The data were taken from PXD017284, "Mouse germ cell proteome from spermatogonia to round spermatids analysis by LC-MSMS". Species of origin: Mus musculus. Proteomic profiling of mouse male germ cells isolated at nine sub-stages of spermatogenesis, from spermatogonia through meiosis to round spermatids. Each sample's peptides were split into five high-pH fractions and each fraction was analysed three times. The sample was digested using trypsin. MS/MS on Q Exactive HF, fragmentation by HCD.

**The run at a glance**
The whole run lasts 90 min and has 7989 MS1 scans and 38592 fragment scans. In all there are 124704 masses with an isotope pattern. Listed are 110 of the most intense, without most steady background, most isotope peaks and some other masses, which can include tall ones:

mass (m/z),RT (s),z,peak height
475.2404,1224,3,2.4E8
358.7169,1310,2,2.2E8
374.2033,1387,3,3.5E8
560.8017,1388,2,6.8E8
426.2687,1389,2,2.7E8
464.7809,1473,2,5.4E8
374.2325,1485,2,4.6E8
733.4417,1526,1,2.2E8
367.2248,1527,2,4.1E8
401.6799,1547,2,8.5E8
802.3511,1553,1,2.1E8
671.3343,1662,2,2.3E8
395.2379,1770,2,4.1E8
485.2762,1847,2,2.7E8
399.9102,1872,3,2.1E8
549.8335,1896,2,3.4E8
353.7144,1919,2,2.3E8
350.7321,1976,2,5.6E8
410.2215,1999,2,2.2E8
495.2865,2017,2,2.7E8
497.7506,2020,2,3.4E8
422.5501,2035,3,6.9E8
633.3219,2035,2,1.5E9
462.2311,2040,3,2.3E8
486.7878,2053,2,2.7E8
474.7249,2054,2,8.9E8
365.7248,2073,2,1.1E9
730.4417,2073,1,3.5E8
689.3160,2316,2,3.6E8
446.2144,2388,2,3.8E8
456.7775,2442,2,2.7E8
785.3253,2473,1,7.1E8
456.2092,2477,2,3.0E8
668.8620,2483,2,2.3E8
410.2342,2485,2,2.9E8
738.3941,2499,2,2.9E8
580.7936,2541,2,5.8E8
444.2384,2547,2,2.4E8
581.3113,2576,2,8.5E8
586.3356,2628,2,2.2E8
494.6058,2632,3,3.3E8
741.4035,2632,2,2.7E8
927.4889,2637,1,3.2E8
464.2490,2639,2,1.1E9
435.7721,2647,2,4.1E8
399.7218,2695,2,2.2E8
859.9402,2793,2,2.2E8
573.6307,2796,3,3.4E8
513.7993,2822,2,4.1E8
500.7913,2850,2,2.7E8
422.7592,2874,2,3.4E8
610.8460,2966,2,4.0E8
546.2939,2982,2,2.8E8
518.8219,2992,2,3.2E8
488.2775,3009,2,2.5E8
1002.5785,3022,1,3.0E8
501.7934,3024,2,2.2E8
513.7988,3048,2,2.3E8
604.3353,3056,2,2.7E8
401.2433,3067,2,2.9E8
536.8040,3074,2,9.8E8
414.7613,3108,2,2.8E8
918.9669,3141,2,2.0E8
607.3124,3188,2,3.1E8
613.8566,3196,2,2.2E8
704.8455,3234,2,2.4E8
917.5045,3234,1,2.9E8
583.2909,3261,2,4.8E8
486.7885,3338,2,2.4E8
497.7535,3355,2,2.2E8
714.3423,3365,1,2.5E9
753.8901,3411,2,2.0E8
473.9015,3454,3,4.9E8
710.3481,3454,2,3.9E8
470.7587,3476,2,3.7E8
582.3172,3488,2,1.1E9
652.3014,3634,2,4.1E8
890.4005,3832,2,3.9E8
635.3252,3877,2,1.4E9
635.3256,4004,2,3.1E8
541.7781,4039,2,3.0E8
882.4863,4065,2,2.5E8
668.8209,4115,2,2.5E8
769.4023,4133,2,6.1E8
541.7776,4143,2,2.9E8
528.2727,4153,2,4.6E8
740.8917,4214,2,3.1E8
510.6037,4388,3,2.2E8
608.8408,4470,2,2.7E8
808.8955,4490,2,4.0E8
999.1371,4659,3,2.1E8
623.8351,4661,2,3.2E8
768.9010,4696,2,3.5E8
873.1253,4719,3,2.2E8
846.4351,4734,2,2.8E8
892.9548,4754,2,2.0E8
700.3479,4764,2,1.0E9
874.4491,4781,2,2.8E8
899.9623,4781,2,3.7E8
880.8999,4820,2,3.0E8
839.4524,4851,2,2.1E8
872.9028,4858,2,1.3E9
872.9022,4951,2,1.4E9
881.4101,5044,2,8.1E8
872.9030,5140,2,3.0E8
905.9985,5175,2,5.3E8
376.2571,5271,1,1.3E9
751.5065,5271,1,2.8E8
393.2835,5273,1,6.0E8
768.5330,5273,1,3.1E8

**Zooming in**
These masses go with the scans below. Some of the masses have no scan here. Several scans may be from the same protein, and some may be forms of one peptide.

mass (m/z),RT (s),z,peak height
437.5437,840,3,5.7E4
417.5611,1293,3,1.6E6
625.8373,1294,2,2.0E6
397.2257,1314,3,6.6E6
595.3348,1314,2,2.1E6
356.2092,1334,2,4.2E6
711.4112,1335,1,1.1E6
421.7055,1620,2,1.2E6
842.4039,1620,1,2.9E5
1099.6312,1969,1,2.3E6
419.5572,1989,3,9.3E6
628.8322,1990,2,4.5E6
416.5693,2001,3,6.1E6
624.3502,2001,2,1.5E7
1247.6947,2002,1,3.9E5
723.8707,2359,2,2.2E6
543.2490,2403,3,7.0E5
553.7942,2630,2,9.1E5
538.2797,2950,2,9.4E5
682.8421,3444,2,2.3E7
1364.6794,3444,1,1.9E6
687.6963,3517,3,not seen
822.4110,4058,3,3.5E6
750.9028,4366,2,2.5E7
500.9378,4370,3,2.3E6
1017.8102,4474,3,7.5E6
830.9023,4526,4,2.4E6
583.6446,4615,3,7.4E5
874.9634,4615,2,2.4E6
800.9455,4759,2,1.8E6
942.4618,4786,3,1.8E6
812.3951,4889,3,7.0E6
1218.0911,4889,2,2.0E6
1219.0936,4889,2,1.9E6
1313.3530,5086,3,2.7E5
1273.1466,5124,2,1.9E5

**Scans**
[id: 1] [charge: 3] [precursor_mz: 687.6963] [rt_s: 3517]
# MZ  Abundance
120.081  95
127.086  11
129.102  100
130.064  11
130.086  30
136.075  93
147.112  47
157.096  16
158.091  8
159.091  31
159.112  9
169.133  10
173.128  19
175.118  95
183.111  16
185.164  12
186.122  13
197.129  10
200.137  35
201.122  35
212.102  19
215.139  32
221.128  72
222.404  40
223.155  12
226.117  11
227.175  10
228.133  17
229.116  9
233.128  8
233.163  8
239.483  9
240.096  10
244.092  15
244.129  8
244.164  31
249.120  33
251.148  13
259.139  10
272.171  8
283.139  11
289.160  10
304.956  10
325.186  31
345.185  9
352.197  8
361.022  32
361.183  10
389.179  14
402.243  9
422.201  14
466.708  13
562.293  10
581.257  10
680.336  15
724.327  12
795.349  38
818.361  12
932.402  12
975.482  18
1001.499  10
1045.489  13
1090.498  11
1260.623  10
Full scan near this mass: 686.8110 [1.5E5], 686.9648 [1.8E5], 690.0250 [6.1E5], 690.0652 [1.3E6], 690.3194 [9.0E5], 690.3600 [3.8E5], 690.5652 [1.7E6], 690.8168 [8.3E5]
Potential peptides:
  QVLHPNIITLHDVYENR [almost certain, 99%]
Protein: Death-associated protein kinase 2 (Dapk2, Q8VDF3)
Interpreted peaks:
- y_1, 175.118
- y_2, 289.160
- y_4, 581.257
- y_5, 680.336
- y_6, 795.349
- y_7, 932.402
- y_7++, 466.708
- y_8, 1045.489
- b_2, 228.133
- b_6++, 345.185
- y_1-NH3, 158.091
- y_6-H2O++, 389.179
- a_2, 200.137
- immonium Y, 136.075

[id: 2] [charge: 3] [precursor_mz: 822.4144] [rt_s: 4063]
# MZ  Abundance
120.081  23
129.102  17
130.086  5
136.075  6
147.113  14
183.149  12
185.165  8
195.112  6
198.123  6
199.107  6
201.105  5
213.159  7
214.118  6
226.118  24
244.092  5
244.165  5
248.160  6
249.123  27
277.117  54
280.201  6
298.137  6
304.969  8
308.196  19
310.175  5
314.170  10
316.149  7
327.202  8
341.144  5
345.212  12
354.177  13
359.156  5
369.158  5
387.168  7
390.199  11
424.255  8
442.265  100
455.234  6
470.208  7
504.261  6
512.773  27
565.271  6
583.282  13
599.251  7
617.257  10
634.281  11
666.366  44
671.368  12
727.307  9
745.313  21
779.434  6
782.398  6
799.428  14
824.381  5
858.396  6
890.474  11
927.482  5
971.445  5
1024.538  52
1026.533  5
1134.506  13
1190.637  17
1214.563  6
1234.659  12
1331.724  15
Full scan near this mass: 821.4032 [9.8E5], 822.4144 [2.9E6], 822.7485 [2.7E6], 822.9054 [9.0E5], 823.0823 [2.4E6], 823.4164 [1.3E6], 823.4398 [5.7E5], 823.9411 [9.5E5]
Potential peptides:
  FELPMGTTEQPPLPQQTQPPTK [almost certain, 99%]
Protein: Cleavage and polyadenylation specificity factor subunit 4 (Cpsf4, Q8BQZ5)
Interpreted peaks:
- y_1, 147.113
- y_2, 248.160
- y_3, 345.212
- y_4, 442.265
- y_6, 671.368
- y_7, 799.428
- y_8, 927.482
- y_9, 1024.538
- y_9++, 512.773
- y_12, 1331.724
- y_12++, 666.366
- b_2, 277.117
- b_3, 390.199
- b_10, 1134.506
- y_1-H2O, 129.102
- y_1-NH3, 130.086
- y_3-H2O, 327.202
- y_4-H2O, 424.255
- y_7-NH3, 782.398
- y_9-NH3++, 504.261
- a_2, 249.123
- internal PP, 195.112
- internal QP-CO, 198.123
- internal PT, 199.107
- internal QP, 226.118
- internal PPL, 308.196
- internal TEQ-H2O, 341.144
- internal PQQ, 354.177
- internal TEQ, 359.156
- internal PMGT, 387.168
- internal PQQTQ, 583.282
- internal PMGTTE, 617.257
- immonium F, 120.081

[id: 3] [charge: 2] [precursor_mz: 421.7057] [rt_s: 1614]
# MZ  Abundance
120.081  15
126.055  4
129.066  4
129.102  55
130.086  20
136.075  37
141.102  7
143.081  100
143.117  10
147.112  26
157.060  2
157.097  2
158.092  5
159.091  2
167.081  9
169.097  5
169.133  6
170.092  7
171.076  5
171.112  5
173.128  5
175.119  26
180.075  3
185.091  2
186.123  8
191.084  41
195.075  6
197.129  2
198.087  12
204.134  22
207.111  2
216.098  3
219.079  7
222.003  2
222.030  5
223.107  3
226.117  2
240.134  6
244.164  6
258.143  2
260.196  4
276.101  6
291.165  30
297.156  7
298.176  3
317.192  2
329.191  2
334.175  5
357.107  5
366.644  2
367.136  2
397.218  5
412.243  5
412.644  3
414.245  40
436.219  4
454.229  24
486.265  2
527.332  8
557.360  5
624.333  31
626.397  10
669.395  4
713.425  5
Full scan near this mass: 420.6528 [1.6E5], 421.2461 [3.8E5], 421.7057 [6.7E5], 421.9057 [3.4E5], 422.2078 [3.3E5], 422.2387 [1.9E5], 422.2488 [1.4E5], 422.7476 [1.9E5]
Potential peptides:
  SMGIYSGK [almost certain, 99%]
Protein: MAGE family member B11 (Mageb11, G3UW88)
Interpreted peaks:
- y_1, 147.112
- y_2, 204.134
- y_3, 291.165
- y_4, 454.229
- y_6, 624.333
- b_2, 219.079
- b_3, 276.101
- y_1-H2O, 129.102
- y_1-NH3, 130.086
- y_2-H2O, 186.123
- y_4-H2O, 436.219
- a_2, 191.084
- internal GIY, 334.175
- immonium Y, 136.075

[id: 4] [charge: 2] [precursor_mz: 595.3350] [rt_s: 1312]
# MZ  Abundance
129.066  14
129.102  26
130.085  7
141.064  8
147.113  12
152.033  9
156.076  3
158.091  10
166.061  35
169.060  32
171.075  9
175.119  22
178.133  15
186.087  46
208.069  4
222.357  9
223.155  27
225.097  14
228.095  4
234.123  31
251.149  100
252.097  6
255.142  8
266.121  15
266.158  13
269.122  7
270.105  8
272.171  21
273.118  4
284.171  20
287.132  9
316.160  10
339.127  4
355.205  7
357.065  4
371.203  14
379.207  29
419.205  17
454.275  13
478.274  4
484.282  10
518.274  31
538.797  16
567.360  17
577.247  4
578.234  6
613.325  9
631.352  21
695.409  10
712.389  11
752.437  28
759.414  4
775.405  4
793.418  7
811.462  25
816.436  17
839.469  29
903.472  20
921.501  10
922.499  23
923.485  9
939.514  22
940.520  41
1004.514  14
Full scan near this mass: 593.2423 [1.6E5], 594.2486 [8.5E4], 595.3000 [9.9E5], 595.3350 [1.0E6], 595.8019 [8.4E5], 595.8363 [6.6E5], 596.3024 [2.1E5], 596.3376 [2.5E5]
Potential peptides:
  LHQVVELSHK [almost certain, 99%]
Protein: Mitotic checkpoint serine/threonine-protein kinase BUB1 (Bub1, O08901)
Interpreted peaks:
- y_1, 147.113
- y_2, 284.171
- y_3, 371.203
- y_4, 484.282
- y_5, 613.325
- y_6, 712.389
- y_7, 811.462
- y_8, 939.514
- y_9++, 538.797
- b_2, 251.149
- b_3, 379.207
- b_4, 478.274
- y_1-H2O, 129.102
- y_1-NH3, 130.085
- y_2-H2O, 266.158
- y_8-H2O, 921.501
- y_8-NH3, 922.499
- a_2, 223.155
Likely interfering peptide: GQTSGQIVM[Oxidation]PR, 2+, precursor 595.30. Ions: y_1 175.119, b_2 186.087, y_2 272.171, b_3 287.132, y_3 419.205, y_4 518.274, y_5 631.352, y_6 759.414, y_7 816.436, y_8 903.472, y_9 1004.514

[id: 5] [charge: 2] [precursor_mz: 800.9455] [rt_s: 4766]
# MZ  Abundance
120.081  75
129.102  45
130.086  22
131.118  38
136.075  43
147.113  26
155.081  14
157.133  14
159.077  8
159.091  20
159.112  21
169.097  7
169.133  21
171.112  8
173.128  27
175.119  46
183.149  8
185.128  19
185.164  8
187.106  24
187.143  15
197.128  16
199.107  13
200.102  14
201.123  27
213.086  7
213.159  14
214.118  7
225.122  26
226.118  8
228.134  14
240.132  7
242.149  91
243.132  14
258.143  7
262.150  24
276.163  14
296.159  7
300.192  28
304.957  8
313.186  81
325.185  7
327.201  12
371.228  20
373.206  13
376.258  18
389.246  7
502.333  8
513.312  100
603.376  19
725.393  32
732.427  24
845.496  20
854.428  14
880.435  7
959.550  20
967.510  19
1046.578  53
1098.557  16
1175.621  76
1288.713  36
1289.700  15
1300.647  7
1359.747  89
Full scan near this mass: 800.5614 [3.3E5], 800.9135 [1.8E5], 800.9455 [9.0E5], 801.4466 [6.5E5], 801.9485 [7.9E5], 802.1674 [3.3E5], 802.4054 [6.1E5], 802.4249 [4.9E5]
Potential peptides:
  IQALESNLETLLTR [almost certain, 99%]
Protein: TBC1 domain family member 4 (Tbc1d4, Q8BYJ6)
Interpreted peaks:
- y_1, 175.119
- y_2, 276.163
- y_3, 389.246
- y_4, 502.333
- y_5, 603.376
- y_6, 732.427
- y_7, 845.496
- y_8, 959.550
- y_9, 1046.578
- y_10, 1175.621
- y_11, 1288.713
- y_12, 1359.747
- b_2, 242.149
- b_3, 313.186
- b_2-NH3, 225.122
- b_3-NH3, 296.159

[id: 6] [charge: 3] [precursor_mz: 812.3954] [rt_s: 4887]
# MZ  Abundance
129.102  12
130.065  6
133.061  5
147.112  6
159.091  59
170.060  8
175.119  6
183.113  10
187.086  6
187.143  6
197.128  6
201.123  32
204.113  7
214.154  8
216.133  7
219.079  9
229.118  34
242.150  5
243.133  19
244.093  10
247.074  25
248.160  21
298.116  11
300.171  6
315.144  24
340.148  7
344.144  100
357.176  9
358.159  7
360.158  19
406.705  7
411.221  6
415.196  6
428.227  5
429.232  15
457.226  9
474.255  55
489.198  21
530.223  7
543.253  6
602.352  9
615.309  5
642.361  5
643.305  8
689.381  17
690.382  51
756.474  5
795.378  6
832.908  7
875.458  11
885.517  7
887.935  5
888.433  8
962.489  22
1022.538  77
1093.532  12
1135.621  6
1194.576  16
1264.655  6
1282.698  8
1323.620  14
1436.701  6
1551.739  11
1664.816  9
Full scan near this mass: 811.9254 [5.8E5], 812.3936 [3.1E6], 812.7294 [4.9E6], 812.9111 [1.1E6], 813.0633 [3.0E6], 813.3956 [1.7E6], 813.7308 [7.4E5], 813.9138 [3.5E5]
Potential peptides:
  LDDLWQLDLETMSWSKPETK [almost certain, 99%]
Protein: Host cell factor 2 (Hcfc2, Q9D968)
Interpreted peaks:
- y_1, 147.112
- y_2, 248.160
- y_4, 474.255
- y_5, 602.352
- y_6, 689.381
- y_7, 875.458
- y_8, 962.489
- y_9, 1093.532
- y_10, 1194.576
- y_11, 1323.620
- y_12, 1436.701
- y_13, 1551.739
- y_14, 1664.816
- y_14++, 832.908
- b_2, 229.118
- b_3, 344.144
- b_4, 457.226
- b_5, 643.305
- y_1-H2O, 129.102
- y_7-H2O++, 429.232
- y_15-H2O++, 887.935
- y_15-NH3++, 888.433
- a_2, 201.123
- a_5, 615.309
- internal QL-CO, 214.154
- internal SK, 216.133
- internal MS, 219.079
- internal QL, 242.150
- internal LE, 243.133
- internal LW, 300.171
- internal WQ, 315.144
- internal DLE-H2O, 340.148
- internal QLD, 357.176
- internal DLE, 358.159
- internal DLW, 415.196
- internal LWQ, 428.227
- internal DDLW, 530.223
- internal DLWQ, 543.253
- immonium W, 159.091

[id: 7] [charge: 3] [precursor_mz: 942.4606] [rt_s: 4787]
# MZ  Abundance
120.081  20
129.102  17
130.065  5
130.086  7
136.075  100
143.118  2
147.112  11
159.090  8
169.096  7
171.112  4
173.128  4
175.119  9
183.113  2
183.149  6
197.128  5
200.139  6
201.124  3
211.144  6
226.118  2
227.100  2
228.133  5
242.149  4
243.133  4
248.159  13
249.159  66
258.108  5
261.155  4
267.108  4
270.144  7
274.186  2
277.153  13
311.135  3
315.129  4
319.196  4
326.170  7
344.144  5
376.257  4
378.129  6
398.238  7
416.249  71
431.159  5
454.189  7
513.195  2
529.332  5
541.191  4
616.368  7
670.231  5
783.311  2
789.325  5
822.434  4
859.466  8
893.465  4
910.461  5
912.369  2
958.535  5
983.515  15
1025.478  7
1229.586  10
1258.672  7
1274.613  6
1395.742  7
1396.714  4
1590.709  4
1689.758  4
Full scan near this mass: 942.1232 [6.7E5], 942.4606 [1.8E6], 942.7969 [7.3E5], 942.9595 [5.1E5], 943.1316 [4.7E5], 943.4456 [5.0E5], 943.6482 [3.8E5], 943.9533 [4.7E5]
Potential peptides:
  YLN[Deamidated]DFYELELQHGSGVVGWSIPATK isolated at M+1 [more likely than not, 75%]
  YLNDFYELELQ[Deamidated]HGSGVVGWSIPATK isolated at M+1 [less likely, 15%]
Protein: Host cell factor 2 (Hcfc2, Q9D968)
Interpreted peaks (first sequence):
- y_1, 147.112
- y_2, 248.159
- y_3, 319.196
- y_4, 416.249
- y_5, 529.332
- y_6, 616.368
- y_8, 859.466
- y_9, 958.535
- y_13, 1258.672
- y_14, 1395.742
- y_23++, 1274.613
- b_2, 277.153
- y_1-H2O, 129.102
- y_1-NH3, 130.086
- y_4-H2O, 398.238
- a_2, 249.159
- internal PA, 169.096
- internal SI-CO, 173.128
- internal SI-H2O, 183.113
- internal IP-CO, 183.149
- internal SI, 201.124
- internal IP, 211.144
- internal LQ, 242.149
- internal EL, 243.133
- internal PAT, 270.144
- internal LN[Deamidated]D, 344.144
- internal N[Deamidated]DF, 378.129
- internal N[Deamidated]DFY, 541.191
- immonium F, 120.081
- immonium Y, 136.075
- immonium W, 159.090

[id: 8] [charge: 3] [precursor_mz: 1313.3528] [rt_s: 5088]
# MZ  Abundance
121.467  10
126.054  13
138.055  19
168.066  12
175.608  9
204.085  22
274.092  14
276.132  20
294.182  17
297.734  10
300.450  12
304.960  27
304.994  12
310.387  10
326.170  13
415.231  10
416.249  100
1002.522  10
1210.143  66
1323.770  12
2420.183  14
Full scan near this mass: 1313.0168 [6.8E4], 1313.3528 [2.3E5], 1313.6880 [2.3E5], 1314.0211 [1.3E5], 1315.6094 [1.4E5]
Potential peptides:
  AFGLSEASETALVLEPPVVSMEVQESHVLETLKPATK isolated at M+1 [about even, 60%]
Protein: Protein SON (Son, Q9QX47), if the peptide is right
Interpreted peaks:
- y_4, 416.249
- y_12, 1323.770
- y_22++, 1210.143
- b_3, 276.132
- internal PPV, 294.182

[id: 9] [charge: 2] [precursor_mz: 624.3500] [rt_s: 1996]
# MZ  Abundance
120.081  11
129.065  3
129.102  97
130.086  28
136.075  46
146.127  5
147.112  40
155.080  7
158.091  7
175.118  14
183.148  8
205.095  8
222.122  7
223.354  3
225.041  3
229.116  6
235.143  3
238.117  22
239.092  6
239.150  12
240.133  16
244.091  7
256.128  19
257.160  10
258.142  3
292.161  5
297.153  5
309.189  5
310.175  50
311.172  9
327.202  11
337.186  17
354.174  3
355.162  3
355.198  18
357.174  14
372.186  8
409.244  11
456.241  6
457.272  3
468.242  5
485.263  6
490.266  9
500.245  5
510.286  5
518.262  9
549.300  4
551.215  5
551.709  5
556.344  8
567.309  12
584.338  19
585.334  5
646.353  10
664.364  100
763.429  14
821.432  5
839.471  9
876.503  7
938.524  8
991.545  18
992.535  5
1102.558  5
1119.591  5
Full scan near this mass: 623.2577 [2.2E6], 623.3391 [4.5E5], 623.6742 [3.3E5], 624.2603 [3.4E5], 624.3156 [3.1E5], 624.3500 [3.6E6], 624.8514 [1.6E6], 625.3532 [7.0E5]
Potential peptides:
  KQDLVPGTVYK [almost certain, 99%]
Protein: Host cell factor 2 (Hcfc2, Q9D968)
Interpreted peaks:
- y_1, 147.112
- y_2, 310.175
- y_3, 409.244
- y_4, 510.286
- y_5, 567.309
- y_6, 664.364
- y_7, 763.429
- y_8, 876.503
- y_9, 991.545
- y_10, 1119.591
- b_2, 257.160
- b_3, 372.186
- b_4, 485.263
- b_5, 584.338
- b_8, 839.471
- b_9, 938.524
- y_1-H2O, 129.102
- y_1-NH3, 130.086
- y_2-H2O, 292.161
- y_5-H2O, 549.300
- y_6-H2O, 646.353
- y_10-NH3, 1102.558
- b_2-H2O, 239.150
- b_2-NH3, 240.133
- b_3-H2O, 354.174
- b_3-NH3, 355.162
- b_4-NH3, 468.242
- a_4, 457.272
- a_5, 556.344
- internal PG, 155.080
- internal DL, 229.116
- internal PGT-H2O, 238.117
- internal QD, 244.091
- internal PGT, 256.128
- internal GTV, 258.142
- internal VPGT, 355.198
- internal QDL, 357.174
- internal QDLV, 456.241
- internal PGTVY, 518.262
- immonium Y, 136.075

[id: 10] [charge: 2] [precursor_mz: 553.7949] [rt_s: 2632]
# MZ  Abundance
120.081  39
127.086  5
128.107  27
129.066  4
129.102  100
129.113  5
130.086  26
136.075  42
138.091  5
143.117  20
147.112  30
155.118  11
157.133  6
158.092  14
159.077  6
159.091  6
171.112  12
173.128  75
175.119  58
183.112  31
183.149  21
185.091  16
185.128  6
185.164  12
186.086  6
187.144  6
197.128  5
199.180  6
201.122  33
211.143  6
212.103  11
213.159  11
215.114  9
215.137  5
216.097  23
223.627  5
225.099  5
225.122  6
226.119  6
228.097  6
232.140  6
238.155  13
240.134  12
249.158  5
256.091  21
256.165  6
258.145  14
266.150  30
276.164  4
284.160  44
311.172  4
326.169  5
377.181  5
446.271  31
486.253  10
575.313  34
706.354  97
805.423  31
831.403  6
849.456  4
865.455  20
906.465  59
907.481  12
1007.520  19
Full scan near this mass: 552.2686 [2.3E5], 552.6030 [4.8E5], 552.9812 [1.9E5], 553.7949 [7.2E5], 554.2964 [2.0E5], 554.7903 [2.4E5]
Potential peptides:
  VTTVMETIGR [almost certain, 99%]
Protein: Complex I assembly factor ACAD9, mitochondrial (Acad9, Q8JZN5)
Interpreted peaks:
- y_1, 175.119
- y_2, 232.140
- y_4, 446.271
- y_5, 575.313
- y_6, 706.354
- y_7, 805.423
- y_8, 906.465
- y_9, 1007.520
- b_2, 201.122
- y_1-NH3, 158.092
- y_2-NH3, 215.114
- b_2-H2O, 183.112
- b_3-H2O, 284.160
- a_2, 173.128
- internal IG-CO, 143.117
- internal IG, 171.112
- internal TI-CO, 187.144
- internal TI-H2O, 197.128
- internal TI, 215.137
- immonium R, 129.113

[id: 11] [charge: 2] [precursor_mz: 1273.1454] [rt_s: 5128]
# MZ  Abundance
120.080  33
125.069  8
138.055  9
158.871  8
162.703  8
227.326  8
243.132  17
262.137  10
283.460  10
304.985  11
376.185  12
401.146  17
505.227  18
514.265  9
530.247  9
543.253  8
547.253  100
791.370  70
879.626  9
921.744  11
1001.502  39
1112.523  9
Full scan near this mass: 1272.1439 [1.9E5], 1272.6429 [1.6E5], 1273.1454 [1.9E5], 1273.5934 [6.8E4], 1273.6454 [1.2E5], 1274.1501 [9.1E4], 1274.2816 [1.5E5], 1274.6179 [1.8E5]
Potential peptides:
  FDLEIAVEQQLGAQPLPFPGMDK isolated at M+2 [highly likely, 90%]
Protein: Cleavage and polyadenylation specificity factor subunit 4 (Cpsf4, Q8BQZ5)
Interpreted peaks:
- y_2, 262.137
- y_5, 547.253
- y_7, 791.370
- y_9, 1001.502
- b_3, 376.185
- b_4, 505.227
- y_10-NH3, 1112.523
- internal LE, 243.132
- internal PGMD, 401.146
- immonium F, 120.080

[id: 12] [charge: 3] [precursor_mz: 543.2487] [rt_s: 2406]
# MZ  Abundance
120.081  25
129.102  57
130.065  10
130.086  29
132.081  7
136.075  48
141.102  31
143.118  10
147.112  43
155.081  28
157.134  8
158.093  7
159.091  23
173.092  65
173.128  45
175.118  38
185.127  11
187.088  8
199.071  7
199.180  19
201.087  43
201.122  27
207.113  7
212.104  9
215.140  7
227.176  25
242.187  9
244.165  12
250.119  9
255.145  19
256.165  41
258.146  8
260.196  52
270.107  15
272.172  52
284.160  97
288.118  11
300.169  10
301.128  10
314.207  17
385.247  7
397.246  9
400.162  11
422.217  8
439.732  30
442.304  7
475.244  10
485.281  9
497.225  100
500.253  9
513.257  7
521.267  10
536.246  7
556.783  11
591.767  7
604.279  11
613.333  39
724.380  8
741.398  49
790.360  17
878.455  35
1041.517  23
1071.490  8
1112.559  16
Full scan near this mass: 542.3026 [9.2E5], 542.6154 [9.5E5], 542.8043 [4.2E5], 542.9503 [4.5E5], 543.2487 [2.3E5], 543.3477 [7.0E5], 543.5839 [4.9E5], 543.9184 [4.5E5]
Potential peptides:
  LWEQSGHWEHYR [almost certain, 99%]
Protein: Threonine--tRNA ligase, mitochondrial (Tars2, Q3UQ84)
Interpreted peaks:
- y_1, 175.118
- y_3, 475.244
- y_4, 604.279
- y_5, 790.360
- y_8, 1071.490
- y_8++, 536.246
- b_2, 300.169
- y_1-NH3, 158.093
- y_9-NH3++, 591.767
- a_2, 272.172
- immonium Y, 136.075
- immonium W, 159.091

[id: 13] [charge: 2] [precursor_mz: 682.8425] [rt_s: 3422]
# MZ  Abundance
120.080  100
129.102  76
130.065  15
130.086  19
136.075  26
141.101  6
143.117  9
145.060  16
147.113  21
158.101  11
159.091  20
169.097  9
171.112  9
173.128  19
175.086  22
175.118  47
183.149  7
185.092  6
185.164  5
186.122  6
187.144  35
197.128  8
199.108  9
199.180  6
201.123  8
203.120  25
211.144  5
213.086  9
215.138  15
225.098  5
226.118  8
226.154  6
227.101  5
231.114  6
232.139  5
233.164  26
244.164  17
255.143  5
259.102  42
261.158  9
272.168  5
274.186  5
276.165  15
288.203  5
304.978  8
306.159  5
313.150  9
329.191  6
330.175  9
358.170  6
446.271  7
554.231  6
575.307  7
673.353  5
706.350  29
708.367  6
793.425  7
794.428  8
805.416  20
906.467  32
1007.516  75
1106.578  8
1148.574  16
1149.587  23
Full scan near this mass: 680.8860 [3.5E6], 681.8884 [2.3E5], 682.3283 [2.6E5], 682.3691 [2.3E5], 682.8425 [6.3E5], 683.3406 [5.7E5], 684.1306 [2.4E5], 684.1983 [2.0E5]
Compared with scan 10, the neutral mass is about 258.10 Da heavier. Recurring here: scan 10's y_1, y_2, y_4, y_5, y_6, y_7, y_8 and y_9.
Potential peptides:
  SGNVTTVMETIGR [almost certain, 99%]
Protein: Complex I assembly factor ACAD9, mitochondrial (Acad9, Q8JZN5)
Interpreted peaks:
- y_1, 175.118
- y_2, 232.139
- y_4, 446.271
- y_5, 575.307
- y_6, 706.350
- y_7, 805.416
- y_8, 906.467
- y_9, 1007.516
- y_10, 1106.578
- b_2, 145.060
- b_3, 259.102
- b_4, 358.170
- a_4, 330.175

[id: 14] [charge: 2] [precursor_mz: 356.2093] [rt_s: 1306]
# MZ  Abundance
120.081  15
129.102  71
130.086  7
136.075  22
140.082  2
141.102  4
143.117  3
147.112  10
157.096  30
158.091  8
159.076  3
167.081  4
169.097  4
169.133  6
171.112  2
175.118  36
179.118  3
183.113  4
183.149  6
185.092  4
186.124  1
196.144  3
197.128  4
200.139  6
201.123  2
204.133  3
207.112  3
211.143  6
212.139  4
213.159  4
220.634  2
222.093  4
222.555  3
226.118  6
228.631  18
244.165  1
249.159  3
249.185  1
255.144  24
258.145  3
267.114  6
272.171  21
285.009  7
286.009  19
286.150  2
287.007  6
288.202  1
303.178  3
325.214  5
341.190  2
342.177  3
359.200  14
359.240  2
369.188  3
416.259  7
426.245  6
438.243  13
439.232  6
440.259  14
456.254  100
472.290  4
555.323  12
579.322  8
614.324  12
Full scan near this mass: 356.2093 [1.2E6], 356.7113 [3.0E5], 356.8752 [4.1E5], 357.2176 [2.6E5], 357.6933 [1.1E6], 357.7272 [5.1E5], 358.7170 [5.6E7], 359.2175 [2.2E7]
Potential peptides:
  GVVPSPR [almost certain, 98%]
Protein: Host cell factor 2 (Hcfc2, Q9D968)
Interpreted peaks:
- y_1, 175.118
- y_2, 272.171
- y_3, 359.200
- y_4, 456.254
- y_4++, 228.631
- y_5, 555.323
- b_2, 157.096
- y_1-NH3, 158.091
- y_2-NH3, 255.144
- y_3-H2O, 341.190
- y_3-NH3, 342.177
- y_4-H2O, 438.243
- y_4-NH3, 439.232
- a_2, 129.102
- internal PS-H2O, 167.081
- internal VP-CO, 169.133
- internal PS, 185.092
- internal VP, 197.128

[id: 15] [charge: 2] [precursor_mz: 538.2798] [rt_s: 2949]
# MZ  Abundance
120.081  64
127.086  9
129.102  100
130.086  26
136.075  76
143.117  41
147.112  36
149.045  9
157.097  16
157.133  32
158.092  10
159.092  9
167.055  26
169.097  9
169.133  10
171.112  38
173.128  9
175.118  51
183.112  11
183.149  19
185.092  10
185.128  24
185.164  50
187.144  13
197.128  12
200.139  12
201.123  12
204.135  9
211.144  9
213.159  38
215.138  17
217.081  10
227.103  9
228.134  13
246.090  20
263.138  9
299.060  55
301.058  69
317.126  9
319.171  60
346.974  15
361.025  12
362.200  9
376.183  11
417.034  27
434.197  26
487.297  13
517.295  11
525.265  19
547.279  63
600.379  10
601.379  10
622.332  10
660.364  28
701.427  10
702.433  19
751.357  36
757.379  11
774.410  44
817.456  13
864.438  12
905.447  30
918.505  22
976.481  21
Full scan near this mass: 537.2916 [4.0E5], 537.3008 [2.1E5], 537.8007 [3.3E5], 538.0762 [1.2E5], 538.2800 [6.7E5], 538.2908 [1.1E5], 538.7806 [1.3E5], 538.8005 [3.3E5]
Potential peptides:
  VAMNILN[Deamidated]SGR [almost certain, 98%]
Protein: Complex I assembly factor ACAD9, mitochondrial (Acad9, Q8JZN5)
Interpreted peaks:
- y_1, 175.118
- y_3, 319.171
- y_4, 434.197
- y_5, 547.279
- y_6, 660.364
- y_7, 774.410
- y_8, 905.447
- y_9, 976.481
- b_2, 171.112
- b_7, 757.379
- y_1-NH3, 158.092
- a_2, 143.117
- internal AMN, 317.126

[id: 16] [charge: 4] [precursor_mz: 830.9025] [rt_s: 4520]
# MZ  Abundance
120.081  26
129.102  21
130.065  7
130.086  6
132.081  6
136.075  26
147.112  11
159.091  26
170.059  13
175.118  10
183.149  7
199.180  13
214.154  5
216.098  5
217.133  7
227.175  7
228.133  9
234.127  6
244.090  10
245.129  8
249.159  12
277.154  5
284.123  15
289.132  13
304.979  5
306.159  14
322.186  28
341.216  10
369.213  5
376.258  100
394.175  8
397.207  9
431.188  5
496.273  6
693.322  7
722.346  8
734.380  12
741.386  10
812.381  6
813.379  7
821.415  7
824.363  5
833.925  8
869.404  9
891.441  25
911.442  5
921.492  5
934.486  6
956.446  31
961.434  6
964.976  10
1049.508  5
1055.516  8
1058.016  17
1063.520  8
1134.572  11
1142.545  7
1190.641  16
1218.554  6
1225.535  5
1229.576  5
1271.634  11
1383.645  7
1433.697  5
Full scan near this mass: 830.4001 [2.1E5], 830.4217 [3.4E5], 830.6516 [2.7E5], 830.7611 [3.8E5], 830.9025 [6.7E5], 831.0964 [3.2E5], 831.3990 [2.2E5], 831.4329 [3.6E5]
Potential peptides:
  FPADLVQIPEDKENVVATQYTHMALDSC[Carbamidomethyl]K isolated at M+1 [highly likely, 90%]
Protein: Mitotic checkpoint serine/threonine-protein kinase BUB1 (Bub1, O08901)
Interpreted peaks:
- y_1, 147.112
- y_3, 394.175
- y_6, 693.322
- y_7, 824.363
- y_8, 961.434
- y_10, 1225.535
- y_21++, 1218.554
- b_2, 245.129
- b_4, 431.188
- y_1-H2O, 129.102
- y_1-NH3, 130.086
- y_2-H2O, 289.132
- a_2, 217.133
- immonium F, 120.081
- immonium Y, 136.075

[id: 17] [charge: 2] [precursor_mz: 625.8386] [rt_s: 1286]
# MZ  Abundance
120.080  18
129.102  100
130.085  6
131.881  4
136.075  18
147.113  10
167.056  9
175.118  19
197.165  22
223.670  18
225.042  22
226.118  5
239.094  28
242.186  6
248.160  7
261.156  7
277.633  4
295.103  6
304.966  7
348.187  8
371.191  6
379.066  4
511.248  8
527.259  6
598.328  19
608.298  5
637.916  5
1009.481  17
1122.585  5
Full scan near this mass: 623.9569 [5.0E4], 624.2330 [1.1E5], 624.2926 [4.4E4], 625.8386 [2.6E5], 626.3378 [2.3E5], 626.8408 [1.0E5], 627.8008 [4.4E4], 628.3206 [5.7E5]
Potential peptides:
  KLLEQQYSNK [almost certain, 99%]
Protein: Mitotic checkpoint serine/threonine-protein kinase BUB1 (Bub1, O08901)
Interpreted peaks:
- y_1, 147.113
- y_2, 261.156
- y_3, 348.187
- y_4, 511.248
- y_9, 1122.585
- b_2, 242.186
- y_1-H2O, 129.102
- y_1-NH3, 130.085
- internal LEQ, 371.191
- immonium Y, 136.075

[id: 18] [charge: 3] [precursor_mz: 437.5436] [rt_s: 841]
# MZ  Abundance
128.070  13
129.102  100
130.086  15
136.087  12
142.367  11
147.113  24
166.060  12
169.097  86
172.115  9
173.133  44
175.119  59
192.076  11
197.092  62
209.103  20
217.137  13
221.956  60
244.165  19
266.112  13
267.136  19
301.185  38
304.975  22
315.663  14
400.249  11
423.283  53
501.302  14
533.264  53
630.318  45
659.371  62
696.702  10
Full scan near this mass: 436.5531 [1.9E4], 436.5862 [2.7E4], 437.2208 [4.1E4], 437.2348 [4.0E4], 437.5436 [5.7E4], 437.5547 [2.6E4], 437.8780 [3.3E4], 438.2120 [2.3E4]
Potential peptides:
  AHTFSHPPSSSR [highly likely, 90%]
Protein: TBC1 domain family member 4 (Tbc1d4, Q8BYJ6)
Interpreted peaks:
- y_1, 175.119
- y_5, 533.264
- y_5++, 267.136
- y_6, 630.318
- y_6++, 315.663
- b_2, 209.103

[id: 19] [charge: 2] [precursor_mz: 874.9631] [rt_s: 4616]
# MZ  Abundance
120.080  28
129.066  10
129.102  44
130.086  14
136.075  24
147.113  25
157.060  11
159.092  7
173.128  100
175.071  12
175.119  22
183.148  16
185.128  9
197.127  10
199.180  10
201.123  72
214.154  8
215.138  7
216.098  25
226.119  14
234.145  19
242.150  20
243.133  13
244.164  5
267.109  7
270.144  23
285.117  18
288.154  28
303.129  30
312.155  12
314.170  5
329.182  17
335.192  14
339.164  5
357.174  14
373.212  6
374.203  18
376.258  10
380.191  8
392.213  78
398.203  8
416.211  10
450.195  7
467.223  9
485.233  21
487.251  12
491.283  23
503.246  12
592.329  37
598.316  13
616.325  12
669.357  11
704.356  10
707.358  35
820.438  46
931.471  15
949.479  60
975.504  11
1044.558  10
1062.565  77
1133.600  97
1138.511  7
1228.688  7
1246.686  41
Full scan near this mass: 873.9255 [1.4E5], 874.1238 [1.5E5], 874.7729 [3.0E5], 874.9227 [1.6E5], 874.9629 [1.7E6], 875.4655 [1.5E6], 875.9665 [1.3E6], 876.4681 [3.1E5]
Potential peptides:
  SLSSQLALELDTVGTSK [almost certain, 99%]
Protein: Protein SON (Son, Q9QX47)
Interpreted peaks:
- y_1, 147.113
- y_2, 234.145
- y_3, 335.192
- y_4, 392.213
- y_5, 491.283
- y_6, 592.329
- y_7, 707.358
- y_8, 820.438
- y_9, 949.479
- y_10, 1062.565
- y_11, 1133.600
- y_12, 1246.686
- b_2, 201.123
- b_3, 288.154
- b_5, 503.246
- b_6, 616.325
- y_1-H2O, 129.102
- y_1-NH3, 130.086
- y_4-H2O, 374.203
- y_9-H2O, 931.471
- y_10-H2O, 1044.558
- b_3-H2O, 270.144
- b_4-H2O, 357.174
- b_5-H2O, 485.233
- b_6-H2O, 598.316
- b_7-H2O, 669.357
- a_2, 173.128
- internal SS-H2O, 157.060
- internal SS, 175.071
- internal LA, 185.128
- internal QL-CO, 214.154
- internal LE-CO, 215.138
- internal SQ, 216.098
- internal QL, 242.150
- internal LE, 243.133
- internal SSQ-H2O, 285.117
- internal SSQ, 303.129
- internal ALE, 314.170
- internal SQL, 329.182
- internal LSSQ, 416.211

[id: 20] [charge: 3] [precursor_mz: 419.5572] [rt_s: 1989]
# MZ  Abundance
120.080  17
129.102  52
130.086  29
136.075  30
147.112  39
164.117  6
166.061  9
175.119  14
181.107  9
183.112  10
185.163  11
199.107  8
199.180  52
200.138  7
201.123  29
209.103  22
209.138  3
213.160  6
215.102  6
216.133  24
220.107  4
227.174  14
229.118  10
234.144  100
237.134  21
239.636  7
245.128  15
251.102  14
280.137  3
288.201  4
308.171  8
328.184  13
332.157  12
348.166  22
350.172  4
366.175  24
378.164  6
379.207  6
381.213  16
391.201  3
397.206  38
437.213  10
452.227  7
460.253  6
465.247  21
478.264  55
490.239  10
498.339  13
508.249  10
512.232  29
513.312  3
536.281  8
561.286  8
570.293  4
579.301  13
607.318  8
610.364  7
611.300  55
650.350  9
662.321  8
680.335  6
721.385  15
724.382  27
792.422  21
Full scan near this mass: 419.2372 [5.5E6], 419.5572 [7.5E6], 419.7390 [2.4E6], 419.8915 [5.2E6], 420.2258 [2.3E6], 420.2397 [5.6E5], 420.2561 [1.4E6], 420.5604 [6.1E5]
Potential peptides:
  VEVHAAATPFSK [almost certain, 99%]
Protein: Host cell factor 2 (Hcfc2, Q9D968)
Interpreted peaks:
- y_1, 147.112
- y_2, 234.144
- y_3, 381.213
- y_4, 478.264
- y_4++, 239.636
- y_6, 650.350
- y_7, 721.385
- y_8, 792.422
- y_11++, 579.301
- b_2, 229.118
- b_3, 328.184
- b_4, 465.247
- b_5, 536.281
- b_6, 607.318
- y_1-H2O, 129.102
- y_1-NH3, 130.086
- y_2-H2O, 216.133
- y_4-H2O, 460.253
- y_11-H2O++, 570.293
- a_2, 201.123
- internal HA-CO, 181.107
- internal TP, 199.107
- internal HA, 209.103
- internal VH-CO, 209.138
- internal VH, 237.134
- internal PF, 245.128
- internal HAA, 280.137
- internal VHA, 308.171
- internal PFS, 332.157
- internal EVH-H2O, 348.166
- internal EVH, 366.175
- internal VHAA, 379.207
- internal EVHA, 437.213
- immonium F, 120.080

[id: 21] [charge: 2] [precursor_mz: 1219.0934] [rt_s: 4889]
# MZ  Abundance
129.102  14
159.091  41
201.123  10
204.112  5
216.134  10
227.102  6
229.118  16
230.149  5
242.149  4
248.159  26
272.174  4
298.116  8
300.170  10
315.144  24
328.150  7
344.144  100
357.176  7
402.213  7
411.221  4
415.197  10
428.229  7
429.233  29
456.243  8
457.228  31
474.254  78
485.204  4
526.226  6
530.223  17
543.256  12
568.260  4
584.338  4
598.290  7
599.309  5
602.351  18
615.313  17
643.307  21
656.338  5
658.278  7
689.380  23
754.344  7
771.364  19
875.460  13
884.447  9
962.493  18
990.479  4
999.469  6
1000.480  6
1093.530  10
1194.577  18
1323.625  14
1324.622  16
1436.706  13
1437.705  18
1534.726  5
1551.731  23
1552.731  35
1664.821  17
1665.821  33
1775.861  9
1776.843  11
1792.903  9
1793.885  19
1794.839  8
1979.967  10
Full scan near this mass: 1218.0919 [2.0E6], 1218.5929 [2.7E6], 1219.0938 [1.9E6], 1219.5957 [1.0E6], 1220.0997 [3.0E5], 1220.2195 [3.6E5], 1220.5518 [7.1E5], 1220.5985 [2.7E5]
Potential peptides:
  LDDLWQLDLETMSWSKPETK isolated at M+2 [almost certain, 99%]
Protein: Host cell factor 2 (Hcfc2, Q9D968)
Interpreted peaks:
- y_2, 248.159
- y_4, 474.254
- y_5, 602.351
- y_6, 689.380
- y_7, 875.460
- y_8, 962.493
- y_9, 1093.530
- y_10, 1194.577
- y_11, 1323.625
- y_12, 1436.706
- y_13, 1551.731
- y_14, 1664.821
- b_2, 229.118
- b_3, 344.144
- b_4, 457.228
- b_5, 643.307
- b_6, 771.364
- b_7, 884.447
- b_8, 999.469
- y_1-H2O, 129.102
- y_2-H2O, 230.149
- y_4-H2O, 456.243
- y_5-H2O, 584.338
- y_15-NH3, 1775.861
- b_6-NH3, 754.344
- a_2, 201.123
- a_4, 429.233
- a_5, 615.313
- internal SK, 216.134
- internal PE, 227.102
- internal QL, 242.149
- internal LW-CO, 272.174
- internal LW, 300.170
- internal WQ, 315.144
- internal PET, 328.150
- internal QLD, 357.176
- internal WSK, 402.213
- internal DLW, 415.197
- internal LWQ, 428.229
- internal DDLW, 530.223
- internal DLWQ, 543.256
- immonium W, 159.091
- b_8 M+1, 1000.480
- y_11 M+1, 1324.622
- y_12 M+1, 1437.705
- y_13 M+1, 1552.731
- y_14 M+1, 1665.821

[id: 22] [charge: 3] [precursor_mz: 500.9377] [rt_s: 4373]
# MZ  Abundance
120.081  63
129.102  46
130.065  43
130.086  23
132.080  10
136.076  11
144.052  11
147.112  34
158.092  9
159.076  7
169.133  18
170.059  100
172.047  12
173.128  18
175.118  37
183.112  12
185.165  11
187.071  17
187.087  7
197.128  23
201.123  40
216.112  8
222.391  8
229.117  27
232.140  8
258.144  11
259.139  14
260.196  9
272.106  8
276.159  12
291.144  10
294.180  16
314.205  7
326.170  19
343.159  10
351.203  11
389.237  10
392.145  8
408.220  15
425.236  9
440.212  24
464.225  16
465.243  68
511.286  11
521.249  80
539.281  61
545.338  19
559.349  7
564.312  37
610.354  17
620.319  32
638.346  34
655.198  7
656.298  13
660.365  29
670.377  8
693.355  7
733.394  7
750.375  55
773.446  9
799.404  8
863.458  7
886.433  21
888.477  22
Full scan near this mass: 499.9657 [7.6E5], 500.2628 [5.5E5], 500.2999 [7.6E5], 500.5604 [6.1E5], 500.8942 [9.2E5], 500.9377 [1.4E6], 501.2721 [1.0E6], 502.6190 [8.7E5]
Potential peptides:
  VPVENVLGEVGGGFK [almost certain, 99%]
Protein: Complex I assembly factor ACAD9, mitochondrial (Acad9, Q8JZN5)
Interpreted peaks:
- y_1, 147.112
- y_2, 294.180
- y_3, 351.203
- y_4, 408.220
- y_5, 465.243
- y_6, 564.312
- y_7, 693.355
- y_8, 750.375
- y_9, 863.458
- b_2, 197.128
- b_4, 425.236
- b_5, 539.281
- b_6, 638.346
- y_1-H2O, 129.102
- y_1-NH3, 130.086
- a_2, 169.133
- a_5, 511.286
- a_6, 610.354
- internal PVE, 326.170
- internal VEN, 343.159
- internal PVEN, 440.212
- immonium F, 120.081

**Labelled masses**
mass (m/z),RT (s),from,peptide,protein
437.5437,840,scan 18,AHTFSHPPSSSR,Tbc1d4
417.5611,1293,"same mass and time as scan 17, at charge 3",KLLEQQYSNK,Bub1
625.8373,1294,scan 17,KLLEQQYSNK,Bub1
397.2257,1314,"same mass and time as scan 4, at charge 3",LHQVVELSHK,Bub1
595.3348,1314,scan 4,LHQVVELSHK,Bub1
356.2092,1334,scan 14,GVVPSPR,Hcfc2
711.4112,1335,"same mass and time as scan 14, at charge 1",GVVPSPR,Hcfc2
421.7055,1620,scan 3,SMGIYSGK,Mageb11
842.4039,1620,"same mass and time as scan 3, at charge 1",SMGIYSGK,Mageb11
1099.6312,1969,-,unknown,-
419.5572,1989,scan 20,VEVHAAATPFSK,Hcfc2
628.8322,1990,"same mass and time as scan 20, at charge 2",VEVHAAATPFSK,Hcfc2
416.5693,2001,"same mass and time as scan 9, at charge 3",KQDLVPGTVYK,Hcfc2
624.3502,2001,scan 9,KQDLVPGTVYK,Hcfc2
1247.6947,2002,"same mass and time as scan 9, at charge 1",KQDLVPGTVYK,Hcfc2
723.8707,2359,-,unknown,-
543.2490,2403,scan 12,LWEQSGHWEHYR,Tars2
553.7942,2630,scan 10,VTTVMETIGR,Acad9
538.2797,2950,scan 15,VAMNILN[Deamidated]SGR,Acad9
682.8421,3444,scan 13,SGNVTTVMETIGR,Acad9
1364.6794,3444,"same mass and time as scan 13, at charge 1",SGNVTTVMETIGR,Acad9
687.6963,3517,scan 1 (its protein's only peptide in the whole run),QVLHPNIITLHDVYENR,Dapk2 (rests on one peptide)
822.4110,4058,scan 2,FELPMGTTEQPPLPQQTQPPTK,Cpsf4
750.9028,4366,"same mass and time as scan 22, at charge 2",VPVENVLGEVGGGFK,Acad9
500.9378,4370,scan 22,VPVENVLGEVGGGFK,Acad9
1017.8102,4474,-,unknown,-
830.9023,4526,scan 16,FPADLVQIPEDKENVVATQYTHMALDSC[Carbamidomethyl]K isolated at M+1,Bub1
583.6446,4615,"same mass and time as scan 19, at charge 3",SLSSQLALELDTVGTSK,Son
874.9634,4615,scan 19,SLSSQLALELDTVGTSK,Son
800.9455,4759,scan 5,IQALESNLETLLTR,Tbc1d4
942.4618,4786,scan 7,YLN[Deamidated]DFYELELQHGSGVVGWSIPATK isolated at M+1 (uncertain),Hcfc2
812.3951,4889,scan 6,LDDLWQLDLETMSWSKPETK,Hcfc2
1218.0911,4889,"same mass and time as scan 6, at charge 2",LDDLWQLDLETMSWSKPETK,Hcfc2
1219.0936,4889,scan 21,LDDLWQLDLETMSWSKPETK isolated at M+2,Hcfc2
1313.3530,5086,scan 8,AFGLSEASETALVLEPPVVSMEVQESHVLETLKPATK isolated at M+1 (uncertain),"Son, if the peptide is right"
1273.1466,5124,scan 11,FDLEIAVEQQLGAQPLPFPGMDK isolated at M+2,Cpsf4

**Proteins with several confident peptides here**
- Scans 2 and 11: 2 peptides of Cleavage and polyadenylation specificity factor subunit 4 (Cpsf4, Q8BQZ5). These scans cover residues 13-35 and 137-158 of its 211 residues.
- Scans 4, 16 and 17: 3 peptides of Mitotic checkpoint serine/threonine-protein kinase BUB1 (Bub1, O08901). These scans cover residues 299-308, 600-628 and 1029-1038 of its 1058 residues.
- Scans 5 and 18: 2 peptides of TBC1 domain family member 4 (Tbc1d4, Q8BYJ6). These scans cover residues 647-658 and 1236-1249 of its 1307 residues.
- Scans 6, 7, 9, 14, 20 and 21: 5 peptides of Host cell factor 2 (Hcfc2, Q9D968). These scans cover residues 159-190, 219-238, 501-512 and 569-579 of its 722 residues.
- Scans 10, 13, 15 and 22: 4 peptides of Complex I assembly factor ACAD9, mitochondrial (Acad9, Q8JZN5). These scans cover residues 284-308 and 461-473 of its 625 residues.